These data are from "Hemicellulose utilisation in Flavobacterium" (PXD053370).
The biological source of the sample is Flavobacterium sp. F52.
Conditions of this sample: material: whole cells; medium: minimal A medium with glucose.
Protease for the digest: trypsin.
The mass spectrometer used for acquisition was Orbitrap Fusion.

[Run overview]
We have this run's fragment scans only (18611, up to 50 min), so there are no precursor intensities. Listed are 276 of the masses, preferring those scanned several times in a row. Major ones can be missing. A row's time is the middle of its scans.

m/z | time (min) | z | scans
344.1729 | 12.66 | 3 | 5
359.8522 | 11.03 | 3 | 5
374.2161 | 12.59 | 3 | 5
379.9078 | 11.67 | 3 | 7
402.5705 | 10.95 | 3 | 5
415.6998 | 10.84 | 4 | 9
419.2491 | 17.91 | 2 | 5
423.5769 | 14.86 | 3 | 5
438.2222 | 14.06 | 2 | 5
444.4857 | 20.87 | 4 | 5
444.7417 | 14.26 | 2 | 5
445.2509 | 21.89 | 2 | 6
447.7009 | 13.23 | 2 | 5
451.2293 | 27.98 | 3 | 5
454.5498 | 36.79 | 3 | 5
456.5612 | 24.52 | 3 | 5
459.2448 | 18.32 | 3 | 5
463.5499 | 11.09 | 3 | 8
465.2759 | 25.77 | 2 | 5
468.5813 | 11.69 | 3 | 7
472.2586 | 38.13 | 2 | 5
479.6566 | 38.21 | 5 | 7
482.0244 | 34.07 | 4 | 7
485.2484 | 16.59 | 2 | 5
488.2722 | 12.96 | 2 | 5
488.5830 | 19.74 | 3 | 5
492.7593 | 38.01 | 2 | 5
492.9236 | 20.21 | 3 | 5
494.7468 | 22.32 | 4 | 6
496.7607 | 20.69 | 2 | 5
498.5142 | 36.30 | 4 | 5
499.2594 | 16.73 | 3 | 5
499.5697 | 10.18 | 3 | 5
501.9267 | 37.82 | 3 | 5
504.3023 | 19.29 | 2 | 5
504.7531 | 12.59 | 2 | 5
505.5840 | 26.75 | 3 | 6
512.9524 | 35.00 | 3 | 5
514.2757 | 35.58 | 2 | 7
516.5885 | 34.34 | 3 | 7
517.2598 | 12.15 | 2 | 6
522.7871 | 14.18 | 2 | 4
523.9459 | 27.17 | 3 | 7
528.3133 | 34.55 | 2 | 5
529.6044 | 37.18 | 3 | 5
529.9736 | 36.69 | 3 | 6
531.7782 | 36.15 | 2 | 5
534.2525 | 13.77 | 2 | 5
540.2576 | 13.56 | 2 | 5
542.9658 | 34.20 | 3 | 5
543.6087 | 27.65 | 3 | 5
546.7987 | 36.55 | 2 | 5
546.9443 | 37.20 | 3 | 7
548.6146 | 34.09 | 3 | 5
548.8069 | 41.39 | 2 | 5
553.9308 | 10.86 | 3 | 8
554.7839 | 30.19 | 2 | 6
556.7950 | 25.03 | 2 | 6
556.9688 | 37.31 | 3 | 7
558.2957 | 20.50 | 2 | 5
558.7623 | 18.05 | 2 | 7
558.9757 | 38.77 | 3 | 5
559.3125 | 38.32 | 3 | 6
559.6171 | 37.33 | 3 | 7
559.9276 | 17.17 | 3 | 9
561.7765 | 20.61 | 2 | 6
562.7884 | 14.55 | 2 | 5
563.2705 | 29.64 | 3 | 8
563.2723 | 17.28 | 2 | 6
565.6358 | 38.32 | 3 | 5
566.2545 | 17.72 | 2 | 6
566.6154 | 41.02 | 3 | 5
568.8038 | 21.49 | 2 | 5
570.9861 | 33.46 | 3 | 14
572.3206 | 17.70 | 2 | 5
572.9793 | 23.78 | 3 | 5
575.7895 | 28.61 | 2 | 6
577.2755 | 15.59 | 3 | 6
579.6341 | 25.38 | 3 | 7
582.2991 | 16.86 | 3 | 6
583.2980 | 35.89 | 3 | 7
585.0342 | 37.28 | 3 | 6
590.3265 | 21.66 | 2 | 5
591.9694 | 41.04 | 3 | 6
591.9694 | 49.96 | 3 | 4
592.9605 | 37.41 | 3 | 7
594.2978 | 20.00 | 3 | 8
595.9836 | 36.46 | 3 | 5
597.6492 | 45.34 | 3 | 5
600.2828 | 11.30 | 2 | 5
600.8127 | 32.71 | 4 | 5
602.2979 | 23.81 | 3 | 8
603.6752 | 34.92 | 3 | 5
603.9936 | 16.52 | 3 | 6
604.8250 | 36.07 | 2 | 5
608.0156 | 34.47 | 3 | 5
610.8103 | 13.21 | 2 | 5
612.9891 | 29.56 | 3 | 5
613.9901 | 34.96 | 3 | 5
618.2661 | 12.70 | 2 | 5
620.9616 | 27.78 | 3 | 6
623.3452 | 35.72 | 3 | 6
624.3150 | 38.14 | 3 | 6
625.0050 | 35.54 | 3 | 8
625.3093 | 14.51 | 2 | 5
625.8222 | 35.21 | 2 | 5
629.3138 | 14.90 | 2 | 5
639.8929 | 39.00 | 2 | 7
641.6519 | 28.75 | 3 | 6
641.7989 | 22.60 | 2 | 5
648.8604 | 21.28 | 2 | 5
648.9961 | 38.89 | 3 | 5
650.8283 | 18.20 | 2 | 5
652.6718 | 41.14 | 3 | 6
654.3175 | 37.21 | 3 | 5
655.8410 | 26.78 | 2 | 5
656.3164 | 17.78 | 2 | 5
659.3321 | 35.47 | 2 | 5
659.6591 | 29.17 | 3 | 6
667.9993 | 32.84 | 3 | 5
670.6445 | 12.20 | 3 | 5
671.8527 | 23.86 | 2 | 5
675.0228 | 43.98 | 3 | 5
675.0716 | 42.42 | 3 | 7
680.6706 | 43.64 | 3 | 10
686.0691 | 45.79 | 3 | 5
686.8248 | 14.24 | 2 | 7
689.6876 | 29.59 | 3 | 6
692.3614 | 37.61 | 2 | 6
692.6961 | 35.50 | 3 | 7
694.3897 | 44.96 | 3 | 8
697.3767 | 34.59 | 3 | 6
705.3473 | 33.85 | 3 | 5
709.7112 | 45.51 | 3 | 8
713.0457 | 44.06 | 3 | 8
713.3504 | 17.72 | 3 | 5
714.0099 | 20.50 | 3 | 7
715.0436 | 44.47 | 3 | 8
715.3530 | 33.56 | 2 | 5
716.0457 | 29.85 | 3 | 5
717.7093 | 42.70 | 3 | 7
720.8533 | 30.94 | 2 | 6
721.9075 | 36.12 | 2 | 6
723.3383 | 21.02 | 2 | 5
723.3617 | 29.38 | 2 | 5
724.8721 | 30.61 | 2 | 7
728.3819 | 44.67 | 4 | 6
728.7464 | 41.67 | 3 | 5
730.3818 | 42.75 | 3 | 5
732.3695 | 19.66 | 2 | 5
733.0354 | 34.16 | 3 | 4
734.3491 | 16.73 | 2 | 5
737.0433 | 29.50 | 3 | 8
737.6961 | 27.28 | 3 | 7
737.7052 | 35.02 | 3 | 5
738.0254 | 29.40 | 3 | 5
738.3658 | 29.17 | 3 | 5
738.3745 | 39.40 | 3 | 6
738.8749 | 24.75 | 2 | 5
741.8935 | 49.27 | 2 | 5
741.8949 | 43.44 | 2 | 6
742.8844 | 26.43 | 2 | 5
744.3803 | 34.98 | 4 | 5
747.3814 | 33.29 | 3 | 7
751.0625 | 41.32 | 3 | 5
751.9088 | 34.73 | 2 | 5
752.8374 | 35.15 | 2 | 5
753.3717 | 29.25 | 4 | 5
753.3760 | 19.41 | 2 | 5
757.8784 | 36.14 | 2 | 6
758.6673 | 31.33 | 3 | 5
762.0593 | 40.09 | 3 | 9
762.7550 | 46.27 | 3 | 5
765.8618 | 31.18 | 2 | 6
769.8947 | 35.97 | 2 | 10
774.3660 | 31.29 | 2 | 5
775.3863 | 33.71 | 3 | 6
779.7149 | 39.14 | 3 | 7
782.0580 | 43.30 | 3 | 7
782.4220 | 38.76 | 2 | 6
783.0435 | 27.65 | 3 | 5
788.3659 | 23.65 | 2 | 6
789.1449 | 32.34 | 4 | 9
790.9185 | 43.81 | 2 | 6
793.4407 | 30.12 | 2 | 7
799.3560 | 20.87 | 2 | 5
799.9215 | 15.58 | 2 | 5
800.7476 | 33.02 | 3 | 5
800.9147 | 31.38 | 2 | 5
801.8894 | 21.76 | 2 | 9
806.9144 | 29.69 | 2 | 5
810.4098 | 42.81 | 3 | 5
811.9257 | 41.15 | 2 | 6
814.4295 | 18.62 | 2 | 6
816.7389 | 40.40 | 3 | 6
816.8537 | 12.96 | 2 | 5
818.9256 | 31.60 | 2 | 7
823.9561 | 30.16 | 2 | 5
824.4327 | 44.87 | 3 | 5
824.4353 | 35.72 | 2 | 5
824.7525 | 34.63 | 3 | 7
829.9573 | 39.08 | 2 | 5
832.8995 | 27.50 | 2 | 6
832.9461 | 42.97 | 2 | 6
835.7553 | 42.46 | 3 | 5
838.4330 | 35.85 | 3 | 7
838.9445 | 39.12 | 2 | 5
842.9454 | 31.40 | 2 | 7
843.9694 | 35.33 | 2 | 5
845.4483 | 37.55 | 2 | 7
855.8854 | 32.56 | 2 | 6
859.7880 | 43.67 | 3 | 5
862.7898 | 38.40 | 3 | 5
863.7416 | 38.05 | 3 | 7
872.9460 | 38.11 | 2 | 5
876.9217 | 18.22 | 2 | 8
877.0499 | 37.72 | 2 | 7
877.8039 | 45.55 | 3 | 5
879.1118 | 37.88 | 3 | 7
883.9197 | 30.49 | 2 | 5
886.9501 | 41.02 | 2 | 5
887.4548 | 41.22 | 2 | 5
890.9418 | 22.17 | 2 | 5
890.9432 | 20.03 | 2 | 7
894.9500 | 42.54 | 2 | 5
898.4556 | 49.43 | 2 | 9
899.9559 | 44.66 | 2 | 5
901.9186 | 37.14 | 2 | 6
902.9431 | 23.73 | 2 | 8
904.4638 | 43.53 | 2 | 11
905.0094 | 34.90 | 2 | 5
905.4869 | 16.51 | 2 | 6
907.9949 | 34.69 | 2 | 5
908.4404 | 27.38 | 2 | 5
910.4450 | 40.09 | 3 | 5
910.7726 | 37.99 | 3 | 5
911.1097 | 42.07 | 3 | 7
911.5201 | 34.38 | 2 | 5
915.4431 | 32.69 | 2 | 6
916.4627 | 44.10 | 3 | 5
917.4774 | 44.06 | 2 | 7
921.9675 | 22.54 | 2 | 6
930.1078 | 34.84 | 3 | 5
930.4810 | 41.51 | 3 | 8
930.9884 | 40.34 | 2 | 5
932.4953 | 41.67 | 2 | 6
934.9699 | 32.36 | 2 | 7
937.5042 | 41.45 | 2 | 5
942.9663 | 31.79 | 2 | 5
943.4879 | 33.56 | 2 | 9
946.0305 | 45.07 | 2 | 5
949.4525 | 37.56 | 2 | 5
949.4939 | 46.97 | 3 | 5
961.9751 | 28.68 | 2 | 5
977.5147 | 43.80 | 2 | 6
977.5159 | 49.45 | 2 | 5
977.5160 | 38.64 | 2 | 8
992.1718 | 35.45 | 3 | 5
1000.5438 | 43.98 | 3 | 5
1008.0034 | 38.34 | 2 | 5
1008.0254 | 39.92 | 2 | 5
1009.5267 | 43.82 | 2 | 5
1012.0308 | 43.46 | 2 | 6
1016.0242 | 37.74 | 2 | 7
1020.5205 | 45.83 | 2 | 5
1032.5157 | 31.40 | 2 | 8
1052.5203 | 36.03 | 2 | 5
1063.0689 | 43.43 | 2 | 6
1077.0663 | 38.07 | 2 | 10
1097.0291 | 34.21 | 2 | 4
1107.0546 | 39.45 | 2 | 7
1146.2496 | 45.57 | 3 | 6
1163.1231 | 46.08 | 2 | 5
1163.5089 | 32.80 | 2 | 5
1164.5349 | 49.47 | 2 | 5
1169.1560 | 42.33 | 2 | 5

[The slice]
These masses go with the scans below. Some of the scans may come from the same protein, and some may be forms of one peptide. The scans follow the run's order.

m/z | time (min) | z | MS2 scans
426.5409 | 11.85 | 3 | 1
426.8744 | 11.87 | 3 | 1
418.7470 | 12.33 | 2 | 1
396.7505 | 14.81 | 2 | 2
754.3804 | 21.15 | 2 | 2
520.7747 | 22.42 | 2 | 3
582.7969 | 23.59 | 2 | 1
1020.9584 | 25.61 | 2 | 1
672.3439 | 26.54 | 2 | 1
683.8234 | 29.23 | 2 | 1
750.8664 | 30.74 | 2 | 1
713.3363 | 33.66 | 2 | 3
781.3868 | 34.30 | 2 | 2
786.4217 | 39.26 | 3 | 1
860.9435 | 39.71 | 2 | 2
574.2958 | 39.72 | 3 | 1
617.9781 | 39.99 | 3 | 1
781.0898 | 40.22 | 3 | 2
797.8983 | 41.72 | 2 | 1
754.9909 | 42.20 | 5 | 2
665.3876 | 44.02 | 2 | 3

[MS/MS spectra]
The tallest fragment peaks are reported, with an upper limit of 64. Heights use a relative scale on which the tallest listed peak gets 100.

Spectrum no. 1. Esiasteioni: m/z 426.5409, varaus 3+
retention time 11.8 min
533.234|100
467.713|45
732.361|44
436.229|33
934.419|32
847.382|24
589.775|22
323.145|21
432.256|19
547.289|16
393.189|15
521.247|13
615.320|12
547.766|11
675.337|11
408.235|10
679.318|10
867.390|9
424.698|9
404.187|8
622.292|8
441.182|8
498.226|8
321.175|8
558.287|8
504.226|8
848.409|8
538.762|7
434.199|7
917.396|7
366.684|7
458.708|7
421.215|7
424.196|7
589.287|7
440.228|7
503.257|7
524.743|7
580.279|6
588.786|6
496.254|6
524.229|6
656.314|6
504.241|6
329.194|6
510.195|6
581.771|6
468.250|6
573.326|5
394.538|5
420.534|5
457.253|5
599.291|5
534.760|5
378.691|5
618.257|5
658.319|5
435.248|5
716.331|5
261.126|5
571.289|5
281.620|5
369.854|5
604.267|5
Matched peaks:
y3 432.26
y5 675.34
y6 732.36
y6 2+ 366.68
y7 847.38
y7 2+ 424.20
y8 934.42
y8 2+ 467.71
y9 2+ 533.23
y10 2+ 589.78
y5-NH3 658.32
y8-NH3 917.40
y8-H2O 2+ 458.71
y9-H2O 2+ 524.23
precursor-H2O 3+ 420.53
First choice: VIMSDGQDEKR [secure, 99%]
Protein: PhoH-like protein (ybeZ, A0A1G5IWZ5, Flavobacterium anhuiense)

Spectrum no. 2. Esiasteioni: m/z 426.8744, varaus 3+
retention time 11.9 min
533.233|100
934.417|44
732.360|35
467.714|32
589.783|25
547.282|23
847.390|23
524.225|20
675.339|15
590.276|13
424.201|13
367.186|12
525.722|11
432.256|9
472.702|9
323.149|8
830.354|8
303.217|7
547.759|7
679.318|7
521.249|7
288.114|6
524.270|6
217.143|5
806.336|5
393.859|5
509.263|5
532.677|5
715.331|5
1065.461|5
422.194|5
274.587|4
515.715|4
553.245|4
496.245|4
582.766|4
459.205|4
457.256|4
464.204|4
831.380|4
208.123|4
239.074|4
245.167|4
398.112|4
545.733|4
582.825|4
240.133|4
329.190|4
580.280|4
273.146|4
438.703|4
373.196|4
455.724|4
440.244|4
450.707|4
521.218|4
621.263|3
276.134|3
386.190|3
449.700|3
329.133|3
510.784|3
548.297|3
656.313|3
Matched peaks:
y2 303.22
y3 432.26
y4 547.28
y5 675.34
y6 732.36
y7 847.39
y7 2+ 424.20
y8 934.42
y8 2+ 467.71
y9 1065.46
y9 2+ 533.23
y10 2+ 589.78
y6-NH3 715.33
y7-NH3 830.35
y8-NH3 2+ 459.21
y9-H2O 2+ 524.23
First choice: VIMSDGQDEKR selected as M+1 [secure, 99%]
Protein: PhoH-like protein (ybeZ, A0A1G5IWZ5, Flavobacterium anhuiense)

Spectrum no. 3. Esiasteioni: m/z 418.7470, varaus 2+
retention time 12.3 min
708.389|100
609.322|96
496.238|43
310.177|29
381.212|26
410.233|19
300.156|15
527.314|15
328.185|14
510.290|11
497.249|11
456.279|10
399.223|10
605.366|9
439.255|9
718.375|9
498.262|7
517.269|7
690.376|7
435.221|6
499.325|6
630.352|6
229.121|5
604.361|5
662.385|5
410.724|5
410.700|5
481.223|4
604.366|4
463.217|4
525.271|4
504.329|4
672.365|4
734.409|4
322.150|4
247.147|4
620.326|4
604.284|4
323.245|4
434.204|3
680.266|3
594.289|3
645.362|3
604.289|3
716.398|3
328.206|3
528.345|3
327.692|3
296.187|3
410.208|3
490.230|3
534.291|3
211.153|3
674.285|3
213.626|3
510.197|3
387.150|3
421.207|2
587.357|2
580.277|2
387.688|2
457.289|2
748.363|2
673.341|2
Matched peaks:
y2 310.18
y3 381.21
y4 496.24
y5 609.32
y6 708.39
b4 456.28
b5 527.31
b6 690.38
b3-H2O 323.25
b4-NH3 439.26
b5-NH3 510.29
b6-H2O 672.37
a5 499.33
a6 662.39
precursor-NH3 2+ 410.23
int(IDA) 300.16
int(VID) 328.19
int(VIDA) 399.22
int(IDAY) 463.22
First choice: KVIDAYK [secure, 99%]
Protein: PhoH-like protein (ybeZ, A0A1G5IWZ5, Flavobacterium anhuiense)

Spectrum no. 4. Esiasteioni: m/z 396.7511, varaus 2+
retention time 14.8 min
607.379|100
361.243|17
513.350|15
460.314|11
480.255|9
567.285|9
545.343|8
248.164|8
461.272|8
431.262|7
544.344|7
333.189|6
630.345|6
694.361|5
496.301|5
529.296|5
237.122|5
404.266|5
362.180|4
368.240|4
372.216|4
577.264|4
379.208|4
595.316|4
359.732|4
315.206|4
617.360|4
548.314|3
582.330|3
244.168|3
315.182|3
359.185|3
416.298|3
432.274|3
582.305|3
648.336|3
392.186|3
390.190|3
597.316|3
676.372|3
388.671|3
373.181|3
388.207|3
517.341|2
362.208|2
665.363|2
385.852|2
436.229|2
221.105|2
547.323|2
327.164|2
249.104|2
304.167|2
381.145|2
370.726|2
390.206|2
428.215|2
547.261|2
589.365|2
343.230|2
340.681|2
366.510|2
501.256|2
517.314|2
Matched peaks:
y3 361.24
y4 460.31
y5 607.38
y6 2+ 368.24
b3 333.19
b5 545.34
y3-H2O 343.23
y5-H2O 589.37
b3-H2O 315.18
int(FVIT) 461.27
First choice: GKFVITK [probable, 95%]
Protein: Invasion protein regulator (BB050_00739, A0AAC9CZF4, Flavobacterium anhuiense)

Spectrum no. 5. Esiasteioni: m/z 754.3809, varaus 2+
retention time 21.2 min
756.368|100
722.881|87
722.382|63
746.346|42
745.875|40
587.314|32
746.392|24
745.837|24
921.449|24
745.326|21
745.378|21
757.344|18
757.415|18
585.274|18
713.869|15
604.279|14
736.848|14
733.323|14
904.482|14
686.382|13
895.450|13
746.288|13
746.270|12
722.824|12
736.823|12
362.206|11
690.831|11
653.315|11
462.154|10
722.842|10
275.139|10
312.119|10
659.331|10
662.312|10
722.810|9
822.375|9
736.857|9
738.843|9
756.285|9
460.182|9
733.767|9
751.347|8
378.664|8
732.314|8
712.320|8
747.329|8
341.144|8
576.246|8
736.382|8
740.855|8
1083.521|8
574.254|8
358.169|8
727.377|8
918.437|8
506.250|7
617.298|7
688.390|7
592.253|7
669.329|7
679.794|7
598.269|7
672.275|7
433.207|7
Matched peaks:
y4 362.21
y7 587.31
y8 686.38
y9 757.42
y10 904.48
b3 358.17
b5 604.28
b6 751.35
b7 822.38
b8 921.45
b3-NH3 341.14
b6-H2O 733.32
precursor-CH4SO 2+ 722.38
precursor-H2O 2+ 745.38
precursor-NH3 2+ 745.88
First choice: KNDM[Oxidation]VFAVGPAGTGK [probable, 90%]
Protein: PhoH-like protein (ybeZ, A0A1G5IWZ5, Flavobacterium anhuiense)

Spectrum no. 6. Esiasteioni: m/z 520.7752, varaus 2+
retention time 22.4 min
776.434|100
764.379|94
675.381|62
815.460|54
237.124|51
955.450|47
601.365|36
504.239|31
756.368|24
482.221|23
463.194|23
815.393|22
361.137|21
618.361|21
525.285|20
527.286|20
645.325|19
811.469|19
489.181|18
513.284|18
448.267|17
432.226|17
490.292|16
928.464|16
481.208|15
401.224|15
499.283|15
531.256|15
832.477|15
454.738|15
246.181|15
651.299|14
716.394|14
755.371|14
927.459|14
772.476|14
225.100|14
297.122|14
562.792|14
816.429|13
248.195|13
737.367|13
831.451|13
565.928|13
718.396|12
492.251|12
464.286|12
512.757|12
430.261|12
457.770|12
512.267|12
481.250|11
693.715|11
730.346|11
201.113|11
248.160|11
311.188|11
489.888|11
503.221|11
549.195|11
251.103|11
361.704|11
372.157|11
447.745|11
Matched peaks:
y2 246.18
y4 448.27
y6 618.36
y7 675.38
y8 776.43
b5-H2O 504.24
a2 237.12
precursor-NH3 2+ 512.27
First choice: TYTGVAMAVK [secure, 99%]
Protein: PhoH-like protein (ybeZ, A0A1G5IWZ5, Flavobacterium anhuiense)

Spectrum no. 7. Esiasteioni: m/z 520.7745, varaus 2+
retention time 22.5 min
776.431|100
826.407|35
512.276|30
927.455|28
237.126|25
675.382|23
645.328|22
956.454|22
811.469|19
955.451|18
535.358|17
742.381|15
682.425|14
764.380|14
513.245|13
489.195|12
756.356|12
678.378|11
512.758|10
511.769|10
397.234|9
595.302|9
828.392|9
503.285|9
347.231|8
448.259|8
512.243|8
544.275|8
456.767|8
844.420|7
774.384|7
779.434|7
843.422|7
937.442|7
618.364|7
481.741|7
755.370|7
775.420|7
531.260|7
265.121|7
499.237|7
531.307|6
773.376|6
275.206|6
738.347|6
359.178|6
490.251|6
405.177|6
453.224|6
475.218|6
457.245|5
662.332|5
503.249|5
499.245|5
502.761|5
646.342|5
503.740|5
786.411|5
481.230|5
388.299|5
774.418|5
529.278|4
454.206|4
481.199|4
Same precursor as scan 6 and at about the same time. Shared peaks include that scan's y4, y6, y7 and y8.
Matched peaks:
y4 448.26
y6 618.36
y7 675.38
y8 776.43
b2 265.12
b4-H2O 405.18
a2 237.13
precursor-H2O 2+ 511.77
First choice: TYTGVAMAVK [probable, 90%]
Protein: PhoH-like protein (ybeZ, A0A1G5IWZ5, Flavobacterium anhuiense)

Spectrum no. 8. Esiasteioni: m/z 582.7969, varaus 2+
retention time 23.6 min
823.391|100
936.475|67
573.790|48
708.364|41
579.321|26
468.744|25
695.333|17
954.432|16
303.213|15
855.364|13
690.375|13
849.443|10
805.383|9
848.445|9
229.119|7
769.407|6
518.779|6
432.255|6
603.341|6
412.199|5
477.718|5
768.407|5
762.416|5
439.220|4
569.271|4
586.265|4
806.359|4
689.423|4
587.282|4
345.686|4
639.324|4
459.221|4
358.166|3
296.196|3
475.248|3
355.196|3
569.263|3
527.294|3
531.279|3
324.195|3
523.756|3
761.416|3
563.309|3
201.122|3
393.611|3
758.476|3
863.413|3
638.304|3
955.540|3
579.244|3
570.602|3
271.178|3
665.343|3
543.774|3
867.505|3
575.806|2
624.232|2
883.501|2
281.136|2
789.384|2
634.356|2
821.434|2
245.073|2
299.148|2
Matched peaks:
y2 303.21
y3 432.26
y4 579.32
y5 708.36
y6 823.39
y6 2+ 412.20
y7 936.48
y7 2+ 468.74
b2 229.12
b5 586.27
y5-H2O 2+ 345.69
y6-H2O 805.38
y6-NH3 806.36
b3-H2O 324.20
b4-H2O 439.22
a2 201.12
precursor-H2O 2+ 573.79
int(DE) 245.07
First choice: EVLDEFEKR [secure, 99%]
Protein: PhoH-like protein (ybeZ, A0A1G5IWZ5, Flavobacterium anhuiense)

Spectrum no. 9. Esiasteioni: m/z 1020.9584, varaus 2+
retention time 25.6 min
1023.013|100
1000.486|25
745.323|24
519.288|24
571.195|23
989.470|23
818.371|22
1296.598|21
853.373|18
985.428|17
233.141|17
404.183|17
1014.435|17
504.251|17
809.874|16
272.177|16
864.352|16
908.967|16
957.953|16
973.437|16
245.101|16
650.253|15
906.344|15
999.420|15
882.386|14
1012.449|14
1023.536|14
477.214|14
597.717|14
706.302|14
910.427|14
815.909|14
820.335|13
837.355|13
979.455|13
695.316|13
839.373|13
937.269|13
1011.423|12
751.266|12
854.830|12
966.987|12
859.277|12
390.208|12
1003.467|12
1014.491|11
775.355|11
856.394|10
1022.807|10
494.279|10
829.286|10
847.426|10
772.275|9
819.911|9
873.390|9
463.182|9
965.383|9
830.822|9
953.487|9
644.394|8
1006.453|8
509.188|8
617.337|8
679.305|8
Matched peaks:
y6 745.32
b5 519.29
b12 1296.60
y8-H2O 1003.47
precursor-NH3 2+ 1012.45
First choice: KATFADEEGALYPDNDER [uncertain, 60%]

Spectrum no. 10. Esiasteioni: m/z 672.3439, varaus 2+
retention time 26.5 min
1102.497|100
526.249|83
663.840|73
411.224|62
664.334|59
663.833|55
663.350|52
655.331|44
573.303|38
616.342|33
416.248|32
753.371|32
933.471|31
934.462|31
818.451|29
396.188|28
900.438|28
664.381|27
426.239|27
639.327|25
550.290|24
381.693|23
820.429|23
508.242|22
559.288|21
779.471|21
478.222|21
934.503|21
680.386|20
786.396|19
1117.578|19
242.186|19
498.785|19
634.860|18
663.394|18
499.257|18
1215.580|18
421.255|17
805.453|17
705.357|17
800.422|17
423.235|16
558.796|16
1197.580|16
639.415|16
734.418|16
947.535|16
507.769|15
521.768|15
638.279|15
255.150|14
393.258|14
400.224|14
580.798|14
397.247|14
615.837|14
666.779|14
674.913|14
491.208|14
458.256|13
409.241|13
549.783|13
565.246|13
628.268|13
Matched peaks:
y3 411.22
y5 639.33
y6 753.37
y9 1102.50
y10 1215.58
b2 242.19
b6 705.36
b8 933.47
b10 1197.58
y8-H2O 2+ 478.22
b5-H2O 573.30
precursor-H2O 2+ 663.35
precursor-NH3 2+ 663.83
precursor-NH3 2+ M+1 664.33
First choice: KLEYGNVEYTK [secure, 98%]
Protein: Uncharacterized protein (BB050_04326, A0AAC9D6G2, Flavobacterium anhuiense)

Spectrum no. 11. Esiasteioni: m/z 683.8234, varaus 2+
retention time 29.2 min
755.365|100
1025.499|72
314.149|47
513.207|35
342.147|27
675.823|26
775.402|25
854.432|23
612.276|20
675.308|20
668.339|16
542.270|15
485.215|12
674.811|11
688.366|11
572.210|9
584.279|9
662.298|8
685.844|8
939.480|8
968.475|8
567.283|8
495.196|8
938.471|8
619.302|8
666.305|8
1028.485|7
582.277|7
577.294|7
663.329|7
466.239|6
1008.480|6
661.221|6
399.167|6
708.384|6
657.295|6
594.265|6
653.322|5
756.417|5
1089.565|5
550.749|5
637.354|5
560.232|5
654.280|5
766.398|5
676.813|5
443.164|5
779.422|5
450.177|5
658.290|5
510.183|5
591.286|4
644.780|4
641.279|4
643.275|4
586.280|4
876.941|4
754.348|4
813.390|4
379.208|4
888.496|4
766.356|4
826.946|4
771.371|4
Matched peaks:
y3 379.21
y4 542.27
y8 938.47
y10 2+ 591.29
b3 314.15
y10-H2O 2+ 582.28
precursor-H2O 2+ 674.81
precursor-NH3 2+ 675.31
y8 M+1 939.48
First choice: ANQDGPEIYGFR [probable, 90%]
Protein: Peptidase family M14-like protein (NU08_3869, A0A444VU01, Flavobacterium anhuiense)

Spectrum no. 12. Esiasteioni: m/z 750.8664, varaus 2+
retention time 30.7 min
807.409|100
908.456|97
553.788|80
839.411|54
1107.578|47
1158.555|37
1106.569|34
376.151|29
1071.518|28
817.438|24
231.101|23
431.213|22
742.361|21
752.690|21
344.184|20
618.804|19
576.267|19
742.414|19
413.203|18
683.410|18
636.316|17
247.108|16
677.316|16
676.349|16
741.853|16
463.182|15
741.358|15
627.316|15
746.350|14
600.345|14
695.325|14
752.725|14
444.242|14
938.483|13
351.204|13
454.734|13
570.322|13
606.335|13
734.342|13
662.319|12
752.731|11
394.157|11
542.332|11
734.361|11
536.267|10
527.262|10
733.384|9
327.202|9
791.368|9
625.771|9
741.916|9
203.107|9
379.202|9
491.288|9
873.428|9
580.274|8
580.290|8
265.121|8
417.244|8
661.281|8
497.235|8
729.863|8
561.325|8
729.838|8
Matched peaks:
y5 561.33
y6 676.35
y7 839.41
y8 938.48
y10 1106.57
y10 2+ 553.79
b2 265.12
b3 394.16
b2-H2O 247.11
b3-H2O 376.15
precursor-H2O 2+ 741.36
precursor-NH3 2+ 741.85
int(PAVYDD) 661.28
precursor-NH3 2+ M+1 742.36
y10 M+1 1107.58
First choice: YTEPAVYDDIVSK selected as M+1 [secure, 99%]
Protein: GTP pyrophosphokinase (relA, A0AAC9CXN3, Flavobacterium anhuiense)

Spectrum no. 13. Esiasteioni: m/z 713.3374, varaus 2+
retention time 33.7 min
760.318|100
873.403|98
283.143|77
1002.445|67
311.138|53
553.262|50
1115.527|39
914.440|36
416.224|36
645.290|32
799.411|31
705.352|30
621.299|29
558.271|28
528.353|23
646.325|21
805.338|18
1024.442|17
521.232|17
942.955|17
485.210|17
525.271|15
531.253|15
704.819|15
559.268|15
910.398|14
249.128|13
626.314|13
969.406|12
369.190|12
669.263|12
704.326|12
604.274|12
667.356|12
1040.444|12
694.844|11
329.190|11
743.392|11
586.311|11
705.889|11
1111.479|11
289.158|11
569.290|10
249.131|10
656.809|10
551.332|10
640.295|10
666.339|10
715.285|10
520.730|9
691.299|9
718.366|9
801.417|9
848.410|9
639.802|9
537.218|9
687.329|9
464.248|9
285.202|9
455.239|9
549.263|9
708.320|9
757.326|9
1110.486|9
Matched peaks:
y3 329.19
y4 416.22
y5 531.25
y6 645.29
y7 760.32
y8 873.40
y9 1002.45
y10 1115.53
y10 2+ 558.27
y11 2+ 639.80
b2 311.14
b4 553.26
b5 666.34
y10-H2O 2+ 549.26
a2 283.14
a4 525.27
precursor-H2O 2+ 704.33
precursor-NH3 2+ 704.82
First choice: FYLEIDNDSPGR [secure, 99%]

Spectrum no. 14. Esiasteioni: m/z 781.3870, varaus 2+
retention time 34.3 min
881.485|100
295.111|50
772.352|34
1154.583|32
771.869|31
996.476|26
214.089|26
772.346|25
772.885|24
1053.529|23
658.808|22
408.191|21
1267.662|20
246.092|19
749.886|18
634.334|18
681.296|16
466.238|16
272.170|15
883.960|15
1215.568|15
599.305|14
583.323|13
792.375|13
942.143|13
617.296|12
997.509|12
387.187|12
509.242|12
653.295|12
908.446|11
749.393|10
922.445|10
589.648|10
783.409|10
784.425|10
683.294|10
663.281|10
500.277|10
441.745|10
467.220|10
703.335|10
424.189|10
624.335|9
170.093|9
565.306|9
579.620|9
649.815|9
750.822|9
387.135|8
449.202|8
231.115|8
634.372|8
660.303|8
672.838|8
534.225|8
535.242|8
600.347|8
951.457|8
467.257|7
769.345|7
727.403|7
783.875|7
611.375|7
Matched peaks:
y2 272.17
y4 500.28
y6 727.40
y7 784.43
y8 881.49
y10 1053.53
y11 1154.58
y12 1267.66
y12 2+ 634.33
b2 295.11
b3 408.19
b4 509.24
b6 681.30
b6-H2O 663.28
a6 653.30
precursor-NH3 2+ 772.89
int(ITGD) 387.19
First choice: FM[Oxidation]ITGDPGQVDLPR [secure, 99%]
Protein: PhoH-like protein (ybeZ, A0A1G5IWZ5, Flavobacterium anhuiense)

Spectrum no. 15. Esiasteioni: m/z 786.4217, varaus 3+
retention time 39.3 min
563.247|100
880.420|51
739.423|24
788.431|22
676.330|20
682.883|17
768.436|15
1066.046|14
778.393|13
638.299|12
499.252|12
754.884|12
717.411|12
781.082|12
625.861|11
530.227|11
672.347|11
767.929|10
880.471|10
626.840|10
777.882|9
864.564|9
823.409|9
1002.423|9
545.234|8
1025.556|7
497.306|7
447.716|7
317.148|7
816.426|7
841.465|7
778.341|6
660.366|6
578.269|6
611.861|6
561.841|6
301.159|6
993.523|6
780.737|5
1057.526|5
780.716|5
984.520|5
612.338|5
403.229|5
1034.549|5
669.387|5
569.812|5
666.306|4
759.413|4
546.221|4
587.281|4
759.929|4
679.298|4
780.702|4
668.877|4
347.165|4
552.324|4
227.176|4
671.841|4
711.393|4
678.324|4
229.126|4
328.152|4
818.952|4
Matched peaks:
y5 563.25
y6 676.33
y7 823.41
y8 880.42
y9 993.52
y20 2+ 1066.05
b2 227.18
b8 864.56
b9 2+ 497.31
b12 2+ 625.86
b13 2+ 682.88
b14 2+ 739.42
b15 2+ 767.93
b16 2+ 841.47
y5-CH4SO 499.25
y5-H2O 545.23
y5-NH3 546.22
y6-CH4SO 612.34
y8-CH4SO 816.43
y12-H2O 2+ 638.30
y20-NH3 2+ 1057.53
b11-H2O 2+ 552.32
b15-NH3 2+ 759.41
precursor-NH3 3+ 780.74
b15 2+ M+1 768.44
First choice: IILTRPAVEAGENLGFLPGDM[Oxidation]K [probable, 90%]
Protein: PhoH-like protein (ybeZ, A0A1G5IWZ5, Flavobacterium anhuiense)

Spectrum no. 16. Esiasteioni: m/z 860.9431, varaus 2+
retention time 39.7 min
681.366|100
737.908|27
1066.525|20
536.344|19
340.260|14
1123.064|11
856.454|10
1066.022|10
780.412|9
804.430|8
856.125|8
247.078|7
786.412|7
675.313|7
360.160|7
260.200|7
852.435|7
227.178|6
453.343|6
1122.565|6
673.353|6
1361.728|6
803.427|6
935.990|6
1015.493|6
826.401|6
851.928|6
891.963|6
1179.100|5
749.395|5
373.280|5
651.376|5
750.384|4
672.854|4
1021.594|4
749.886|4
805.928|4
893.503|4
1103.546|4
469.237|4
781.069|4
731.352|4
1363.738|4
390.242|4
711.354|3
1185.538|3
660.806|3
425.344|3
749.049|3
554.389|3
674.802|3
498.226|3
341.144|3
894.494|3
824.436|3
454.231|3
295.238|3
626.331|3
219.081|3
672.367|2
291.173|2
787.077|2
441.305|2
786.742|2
Matched peaks:
y2 260.20
y3 373.28
y4 536.34
y5 651.38
y6 780.41
y7 893.50
y8 1021.59
y11 1361.73
y11 2+ 681.37
y12 2+ 737.91
y13 2+ 803.43
b2 247.08
b3 360.16
b10 1185.54
b11 2+ 674.80
b12 2+ 731.35
y11-H2O 2+ 672.37
y11-NH3 2+ 672.85
a2 219.08
precursor-H2O 2+ 851.93
precursor-NH3 2+ 852.44
int(PNE) 341.14
int(IPNE) 454.23
int(PNEK) 469.24
y11-NH3 2+ M+1 673.35
First choice: DMIPNEKLEDYILK [secure, 99%]
Protein: PhoH-like protein (ybeZ, A0A1G5IWZ5, Flavobacterium anhuiense)

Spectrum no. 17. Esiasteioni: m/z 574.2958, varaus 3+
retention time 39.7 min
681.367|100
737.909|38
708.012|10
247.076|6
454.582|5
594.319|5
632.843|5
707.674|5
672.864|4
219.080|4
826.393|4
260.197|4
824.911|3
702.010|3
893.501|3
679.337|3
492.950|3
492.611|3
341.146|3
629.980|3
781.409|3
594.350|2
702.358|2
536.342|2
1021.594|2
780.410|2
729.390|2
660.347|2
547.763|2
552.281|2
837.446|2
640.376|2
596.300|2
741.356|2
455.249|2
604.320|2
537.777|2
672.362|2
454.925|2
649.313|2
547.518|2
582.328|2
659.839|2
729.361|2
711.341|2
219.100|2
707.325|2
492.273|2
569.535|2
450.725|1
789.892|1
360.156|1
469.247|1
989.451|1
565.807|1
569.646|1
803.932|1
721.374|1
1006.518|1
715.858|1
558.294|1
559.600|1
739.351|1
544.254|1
Same neutral mass as scan 16, in a different charge state and at about the same time. The peaks in common include that scan's b3, y2, y4, y6, y7, y8, y11 2+ and y12 2+.
Matched peaks:
y2 260.20
y4 536.34
y6 780.41
y7 893.50
y8 1021.59
y10 2+ 632.84
y11 2+ 681.37
y11 3+ 454.58
y12 2+ 737.91
y12 3+ 492.27
b2 247.08
b3 360.16
y11-H2O 2+ 672.36
y11-NH3 2+ 672.86
y12-NH3 2+ 729.39
a2 219.08
int(PNE) 341.15
First choice: DMIPNEKLEDYILK [secure, 99%]
Protein: PhoH-like protein (ybeZ, A0A1G5IWZ5, Flavobacterium anhuiense)

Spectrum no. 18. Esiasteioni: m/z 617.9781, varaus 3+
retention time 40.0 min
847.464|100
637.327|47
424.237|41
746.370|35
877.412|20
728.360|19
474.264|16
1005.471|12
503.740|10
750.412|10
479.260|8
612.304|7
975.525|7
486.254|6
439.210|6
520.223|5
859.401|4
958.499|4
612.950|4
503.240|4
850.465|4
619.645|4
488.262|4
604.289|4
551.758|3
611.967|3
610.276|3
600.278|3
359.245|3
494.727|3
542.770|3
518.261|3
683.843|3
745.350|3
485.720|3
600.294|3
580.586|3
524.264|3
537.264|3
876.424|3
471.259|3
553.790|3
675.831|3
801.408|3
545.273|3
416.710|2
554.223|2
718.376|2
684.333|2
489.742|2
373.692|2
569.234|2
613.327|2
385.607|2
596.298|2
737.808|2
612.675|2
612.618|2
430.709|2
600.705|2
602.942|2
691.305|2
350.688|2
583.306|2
Matched peaks:
y3 359.25
y4 474.26
y5 637.33
y6 750.41
y7 847.46
y7 2+ 424.24
y8 975.53
y8 2+ 488.26
y9 2+ 553.79
y11 2+ 683.84
b4 486.25
b5 583.31
b6 746.37
b6 2+ 373.69
b7 877.41
b7 2+ 439.21
b8 1005.47
b8 2+ 503.24
b9 2+ 551.76
y8-NH3 958.50
y8-H2O 2+ 479.26
y9-NH3 2+ 545.27
b6-H2O 728.36
b7-H2O 859.40
b8-NH3 2+ 494.73
a6 718.38
precursor-NH3 3+ 612.30
int(PYMQ) 520.22
First choice: EKLDPYMQPLYDALR [secure, 99%]
Protein: PhoH-like protein (ybeZ, A0A1G5IWZ5, Flavobacterium anhuiense)

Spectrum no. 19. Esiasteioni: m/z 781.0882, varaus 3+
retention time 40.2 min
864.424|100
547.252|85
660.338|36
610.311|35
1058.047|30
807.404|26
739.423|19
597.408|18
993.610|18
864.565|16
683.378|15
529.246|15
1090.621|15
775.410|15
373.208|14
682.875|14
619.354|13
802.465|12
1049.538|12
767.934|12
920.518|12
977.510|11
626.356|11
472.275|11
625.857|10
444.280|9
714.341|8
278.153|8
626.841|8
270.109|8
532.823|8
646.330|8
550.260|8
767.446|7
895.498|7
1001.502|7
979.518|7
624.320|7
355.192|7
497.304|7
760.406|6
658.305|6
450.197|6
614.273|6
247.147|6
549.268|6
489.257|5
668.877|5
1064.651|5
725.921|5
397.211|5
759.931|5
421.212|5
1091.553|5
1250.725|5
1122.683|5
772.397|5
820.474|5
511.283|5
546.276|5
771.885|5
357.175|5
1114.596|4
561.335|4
Compared with scan 15, this peptide measures about 16.00 Da lighter. Shared peaks include that scan's b8, b9 2+, b12 2+, b13 2+, b14 2+ and b15 2+. Moved by the same mass: that scan's y5 to 547.25, y6 to 660.34, y7 to 807.40, y8 to 864.42, y9 to 977.51.
Matched peaks:
y2 278.15
y4 450.20
y5 547.25
y6 660.34
y7 807.40
y8 864.42
y9 977.51
y9 2+ 489.26
y10 1091.55
y10 2+ 546.28
y19 2+ 1001.50
y20 2+ 1058.05
y21 2+ 1114.60
b5 597.41
b8 864.57
b9 993.61
b9 2+ 497.30
b10 1064.65
b10 2+ 532.82
b11 2+ 561.34
b12 1250.73
b12 2+ 625.86
b13 2+ 682.88
b14 2+ 739.42
b15 2+ 767.93
y5-H2O 529.25
y20-NH3 2+ 1049.54
precursor-NH3 3+ 775.41
int(PGD) 270.11
int(ENL) 357.18
b12 2+ M+1 626.36
b13 2+ M+1 683.38
First choice: IILTRPAVEAGENLGFLPGDMK [secure, 99%]
Protein: PhoH-like protein (ybeZ, A0A1G5IWZ5, Flavobacterium anhuiense)

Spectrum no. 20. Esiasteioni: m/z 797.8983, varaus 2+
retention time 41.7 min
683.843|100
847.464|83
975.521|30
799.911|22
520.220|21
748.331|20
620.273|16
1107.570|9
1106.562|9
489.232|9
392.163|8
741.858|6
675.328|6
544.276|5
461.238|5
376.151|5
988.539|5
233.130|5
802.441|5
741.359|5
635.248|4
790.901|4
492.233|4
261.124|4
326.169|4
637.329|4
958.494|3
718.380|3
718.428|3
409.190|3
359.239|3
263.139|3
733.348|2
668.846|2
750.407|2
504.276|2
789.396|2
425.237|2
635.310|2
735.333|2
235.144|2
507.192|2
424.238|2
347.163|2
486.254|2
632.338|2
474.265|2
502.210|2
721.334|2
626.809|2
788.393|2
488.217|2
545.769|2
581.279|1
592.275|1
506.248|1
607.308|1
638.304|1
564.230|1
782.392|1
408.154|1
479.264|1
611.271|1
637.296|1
Relative to scan 18, the neutral mass is about 257.13 Da lighter. The peaks in common include scan 18's y3, y4, y5, y6, y7, y7 2+, y8 and y11 2+. Shifted by that mass: scan 18's b5 to 326.17 (b3 here), b6 to 489.23 (b4 here), b7 to 620.27 (b5 here), b8 to 748.33 (b6 here).
Matched peaks:
y3 359.24
y4 474.27
y5 637.33
y6 750.41
y7 847.46
y7 2+ 424.24
y8 975.52
y9 1106.56
y10 2+ 635.31
y11 2+ 683.84
y12 2+ 741.36
b3 326.17
b4 489.23
b5 620.27
b6 748.33
y8-NH3 958.49
y8-H2O 2+ 479.26
y10-NH3 2+ 626.81
y11-NH3 2+ 675.33
a4 461.24
a5 592.28
int(PY) 261.12
int(DPY) 376.15
int(PYM) 392.16
int(DPYM) 507.19
int(PYMQ) 520.22
y12 2+ M+1 741.86
y9 M+1 1107.57
First choice: LDPYMQPLYDALR [secure, 99%]
Protein: PhoH-like protein (ybeZ, A0A1G5IWZ5, Flavobacterium anhuiense)

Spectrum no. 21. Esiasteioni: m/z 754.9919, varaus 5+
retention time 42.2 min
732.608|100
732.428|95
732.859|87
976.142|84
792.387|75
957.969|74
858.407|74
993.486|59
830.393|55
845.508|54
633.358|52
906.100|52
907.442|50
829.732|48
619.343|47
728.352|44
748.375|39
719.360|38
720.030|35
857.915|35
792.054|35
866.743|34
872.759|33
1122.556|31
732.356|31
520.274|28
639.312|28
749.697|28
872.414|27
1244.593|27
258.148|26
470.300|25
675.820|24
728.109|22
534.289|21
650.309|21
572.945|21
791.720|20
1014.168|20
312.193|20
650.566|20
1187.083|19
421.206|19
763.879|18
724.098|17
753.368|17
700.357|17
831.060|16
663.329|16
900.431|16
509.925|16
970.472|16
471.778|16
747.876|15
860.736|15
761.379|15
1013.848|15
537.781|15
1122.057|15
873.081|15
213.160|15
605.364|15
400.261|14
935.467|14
Matched peaks:
y7 753.37
y10 2+ 537.78
y14 2+ 763.88
y15 2+ 792.39
y16 2+ 857.92
y17 2+ 907.44
y18 2+ 957.97
y19 2+ 993.49
y20 3+ 700.36
y21 3+ 719.36
y22 2+ 1122.06
y22 3+ 748.38
b2 213.16
b6 619.34
b7 732.43
b8 845.51
int(PIT) 312.19
int(YSGI) 421.21
y22 2+ M+1 1122.56
First choice: IVVYSGILPITQNESGLATVMGHEVSHALANHGAQR selected as M+1 [uncertain, 60%]; or IVVYSGILPITQN[Deamidated]ESGLATVMGHEVSHALANHGAQR [outside chance, 25%]; or IVVYSGILPITQ[Deamidated]NESGLATVMGHEVSHALANHGAQR [outside chance, 5%]
The extra dalton could be deamidation or an isotope peak.
Protein: Peptidase M48, Ste24p (NU08_2369, A0A444VYY6, Flavobacterium anhuiense)

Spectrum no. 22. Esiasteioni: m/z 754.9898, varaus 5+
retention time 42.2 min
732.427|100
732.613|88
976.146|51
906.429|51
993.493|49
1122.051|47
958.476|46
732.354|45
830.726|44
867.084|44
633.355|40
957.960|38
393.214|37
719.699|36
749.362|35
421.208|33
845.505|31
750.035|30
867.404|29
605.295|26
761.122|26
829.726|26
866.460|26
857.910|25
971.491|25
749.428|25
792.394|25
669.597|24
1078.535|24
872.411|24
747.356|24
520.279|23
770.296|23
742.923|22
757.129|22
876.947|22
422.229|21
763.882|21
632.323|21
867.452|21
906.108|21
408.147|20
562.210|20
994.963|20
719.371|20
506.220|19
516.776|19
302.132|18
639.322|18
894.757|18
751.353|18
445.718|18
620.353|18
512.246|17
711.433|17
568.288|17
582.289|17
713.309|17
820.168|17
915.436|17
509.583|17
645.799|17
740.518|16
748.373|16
Matched peaks:
y5 568.29
y8 866.46
y14 2+ 763.88
y14 3+ 509.58
y15 2+ 792.39
y16 2+ 857.91
y17 3+ 605.30
y18 2+ 957.96
y19 2+ 993.49
y21 2+ 1078.54
y21 3+ 719.37
y22 2+ 1122.05
y22 3+ 748.37
y24 3+ 829.73
y25 3+ 872.41
y26 3+ 906.11
y28 3+ 976.15
b7 732.43
b8 845.51
int(YSGI) 421.21
First choice: IVVYSGILPITQN[Deamidated]ESGLATVMGHEVSHALANHGAQR [uncertain, 45%]; or IVVYSGILPITQNESGLATVMGHEVSHALANHGAQR selected as M+1 [outside chance, 25%]; or IVVYSGILPITQ[Deamidated]NESGLATVMGHEVSHALANHGAQR [outside chance, 15%]
Protein: Peptidase M48, Ste24p (NU08_2369, A0A444VYY6, Flavobacterium anhuiense)

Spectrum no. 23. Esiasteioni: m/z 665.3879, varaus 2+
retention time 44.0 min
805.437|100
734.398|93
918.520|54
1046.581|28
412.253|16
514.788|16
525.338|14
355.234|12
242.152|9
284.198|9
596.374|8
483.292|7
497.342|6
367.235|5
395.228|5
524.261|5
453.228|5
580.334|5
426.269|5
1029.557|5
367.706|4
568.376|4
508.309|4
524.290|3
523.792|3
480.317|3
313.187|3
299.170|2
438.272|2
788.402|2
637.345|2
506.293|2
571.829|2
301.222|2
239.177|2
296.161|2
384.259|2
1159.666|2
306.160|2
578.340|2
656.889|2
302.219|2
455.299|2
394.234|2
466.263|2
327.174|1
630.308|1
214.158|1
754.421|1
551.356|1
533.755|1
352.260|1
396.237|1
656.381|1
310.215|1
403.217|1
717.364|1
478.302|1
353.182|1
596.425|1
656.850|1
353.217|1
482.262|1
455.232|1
Matched peaks:
y2 306.16
y3 453.23
y4 524.26
y5 637.35
y6 734.40
y6 2+ 367.71
y7 805.44
y7 2+ 403.22
y8 918.52
y9 1046.58
y9 2+ 523.79
y10 1159.67
y10 2+ 580.33
b3 284.20
b4 412.25
b5 525.34
b6 596.37
y6-NH3 717.36
y7-NH3 788.40
y9-NH3 1029.56
y10-NH3 2+ 571.83
b4-NH3 395.23
b5-NH3 508.31
a4 384.26
a5 497.34
a6 568.38
precursor-H2O 2+ 656.38
int(QIA) 313.19
int(APLA) 353.22
int(IIQ) 355.23
int(IQIA) 426.27
y9 2+ M+1 524.29
precursor-H2O 2+ M+1 656.89
First choice: GIIQIAPLAFMR [secure, 99%]
Protein: PhoH-like protein (ybeZ, A0A1G5IWZ5, Flavobacterium anhuiense)

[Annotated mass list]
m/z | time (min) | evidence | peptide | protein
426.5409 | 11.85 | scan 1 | VIMSDGQDEKR | ybeZ
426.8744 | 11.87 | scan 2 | VIMSDGQDEKR selected as M+1 | ybeZ
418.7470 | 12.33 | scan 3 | KVIDAYK | ybeZ
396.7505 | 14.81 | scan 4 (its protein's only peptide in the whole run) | GKFVITK | Invasion protein regulator (A0AAC9CZF4) (rests on one peptide)
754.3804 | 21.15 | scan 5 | KNDM[Oxidation]VFAVGPAGTGK | ybeZ
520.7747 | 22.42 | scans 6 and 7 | TYTGVAMAVK | ybeZ
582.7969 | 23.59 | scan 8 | EVLDEFEKR | ybeZ
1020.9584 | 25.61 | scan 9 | KATFADEEGALYPDNDER (uncertain) | -
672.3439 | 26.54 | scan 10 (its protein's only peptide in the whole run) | KLEYGNVEYTK | Uncharacterized protein (A0AAC9D6G2) (rests on one peptide)
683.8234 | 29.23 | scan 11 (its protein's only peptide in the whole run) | ANQDGPEIYGFR | Peptidase family M14-like protein (A0A444VU01) (rests on one peptide)
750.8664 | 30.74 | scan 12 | YTEPAVYDDIVSK selected as M+1 | relA
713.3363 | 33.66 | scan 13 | FYLEIDNDSPGR | -
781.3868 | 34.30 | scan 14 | FM[Oxidation]ITGDPGQVDLPR | ybeZ
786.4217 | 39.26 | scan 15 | IILTRPAVEAGENLGFLPGDM[Oxidation]K | ybeZ
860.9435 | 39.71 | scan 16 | DMIPNEKLEDYILK | ybeZ
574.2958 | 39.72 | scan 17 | DMIPNEKLEDYILK | ybeZ
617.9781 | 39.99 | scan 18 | EKLDPYMQPLYDALR | ybeZ
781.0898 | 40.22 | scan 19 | IILTRPAVEAGENLGFLPGDMK | ybeZ
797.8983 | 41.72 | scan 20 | LDPYMQPLYDALR | ybeZ
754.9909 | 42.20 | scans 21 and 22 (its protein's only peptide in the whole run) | IVVYSGILPITQNESGLATVMGHEVSHALANHGAQR selected as M+1 (uncertain) | Peptidase M48, Ste24p (A0A444VYY6) (rests on one peptide)
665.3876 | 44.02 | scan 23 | GIIQIAPLAFMR | ybeZ

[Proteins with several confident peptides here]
- Scans 1, 2, 3, 5, 6, 7, 8, 14, 15, 16, 17, 18, 19, 20 and 23: 11 peptides of PhoH-like protein (ybeZ, A0A1G5IWZ5, Flavobacterium anhuiense). These scans cover residues 50-58, 80-90, 123-147, 157-219, 254-267 and 304-310 of its 316 residues.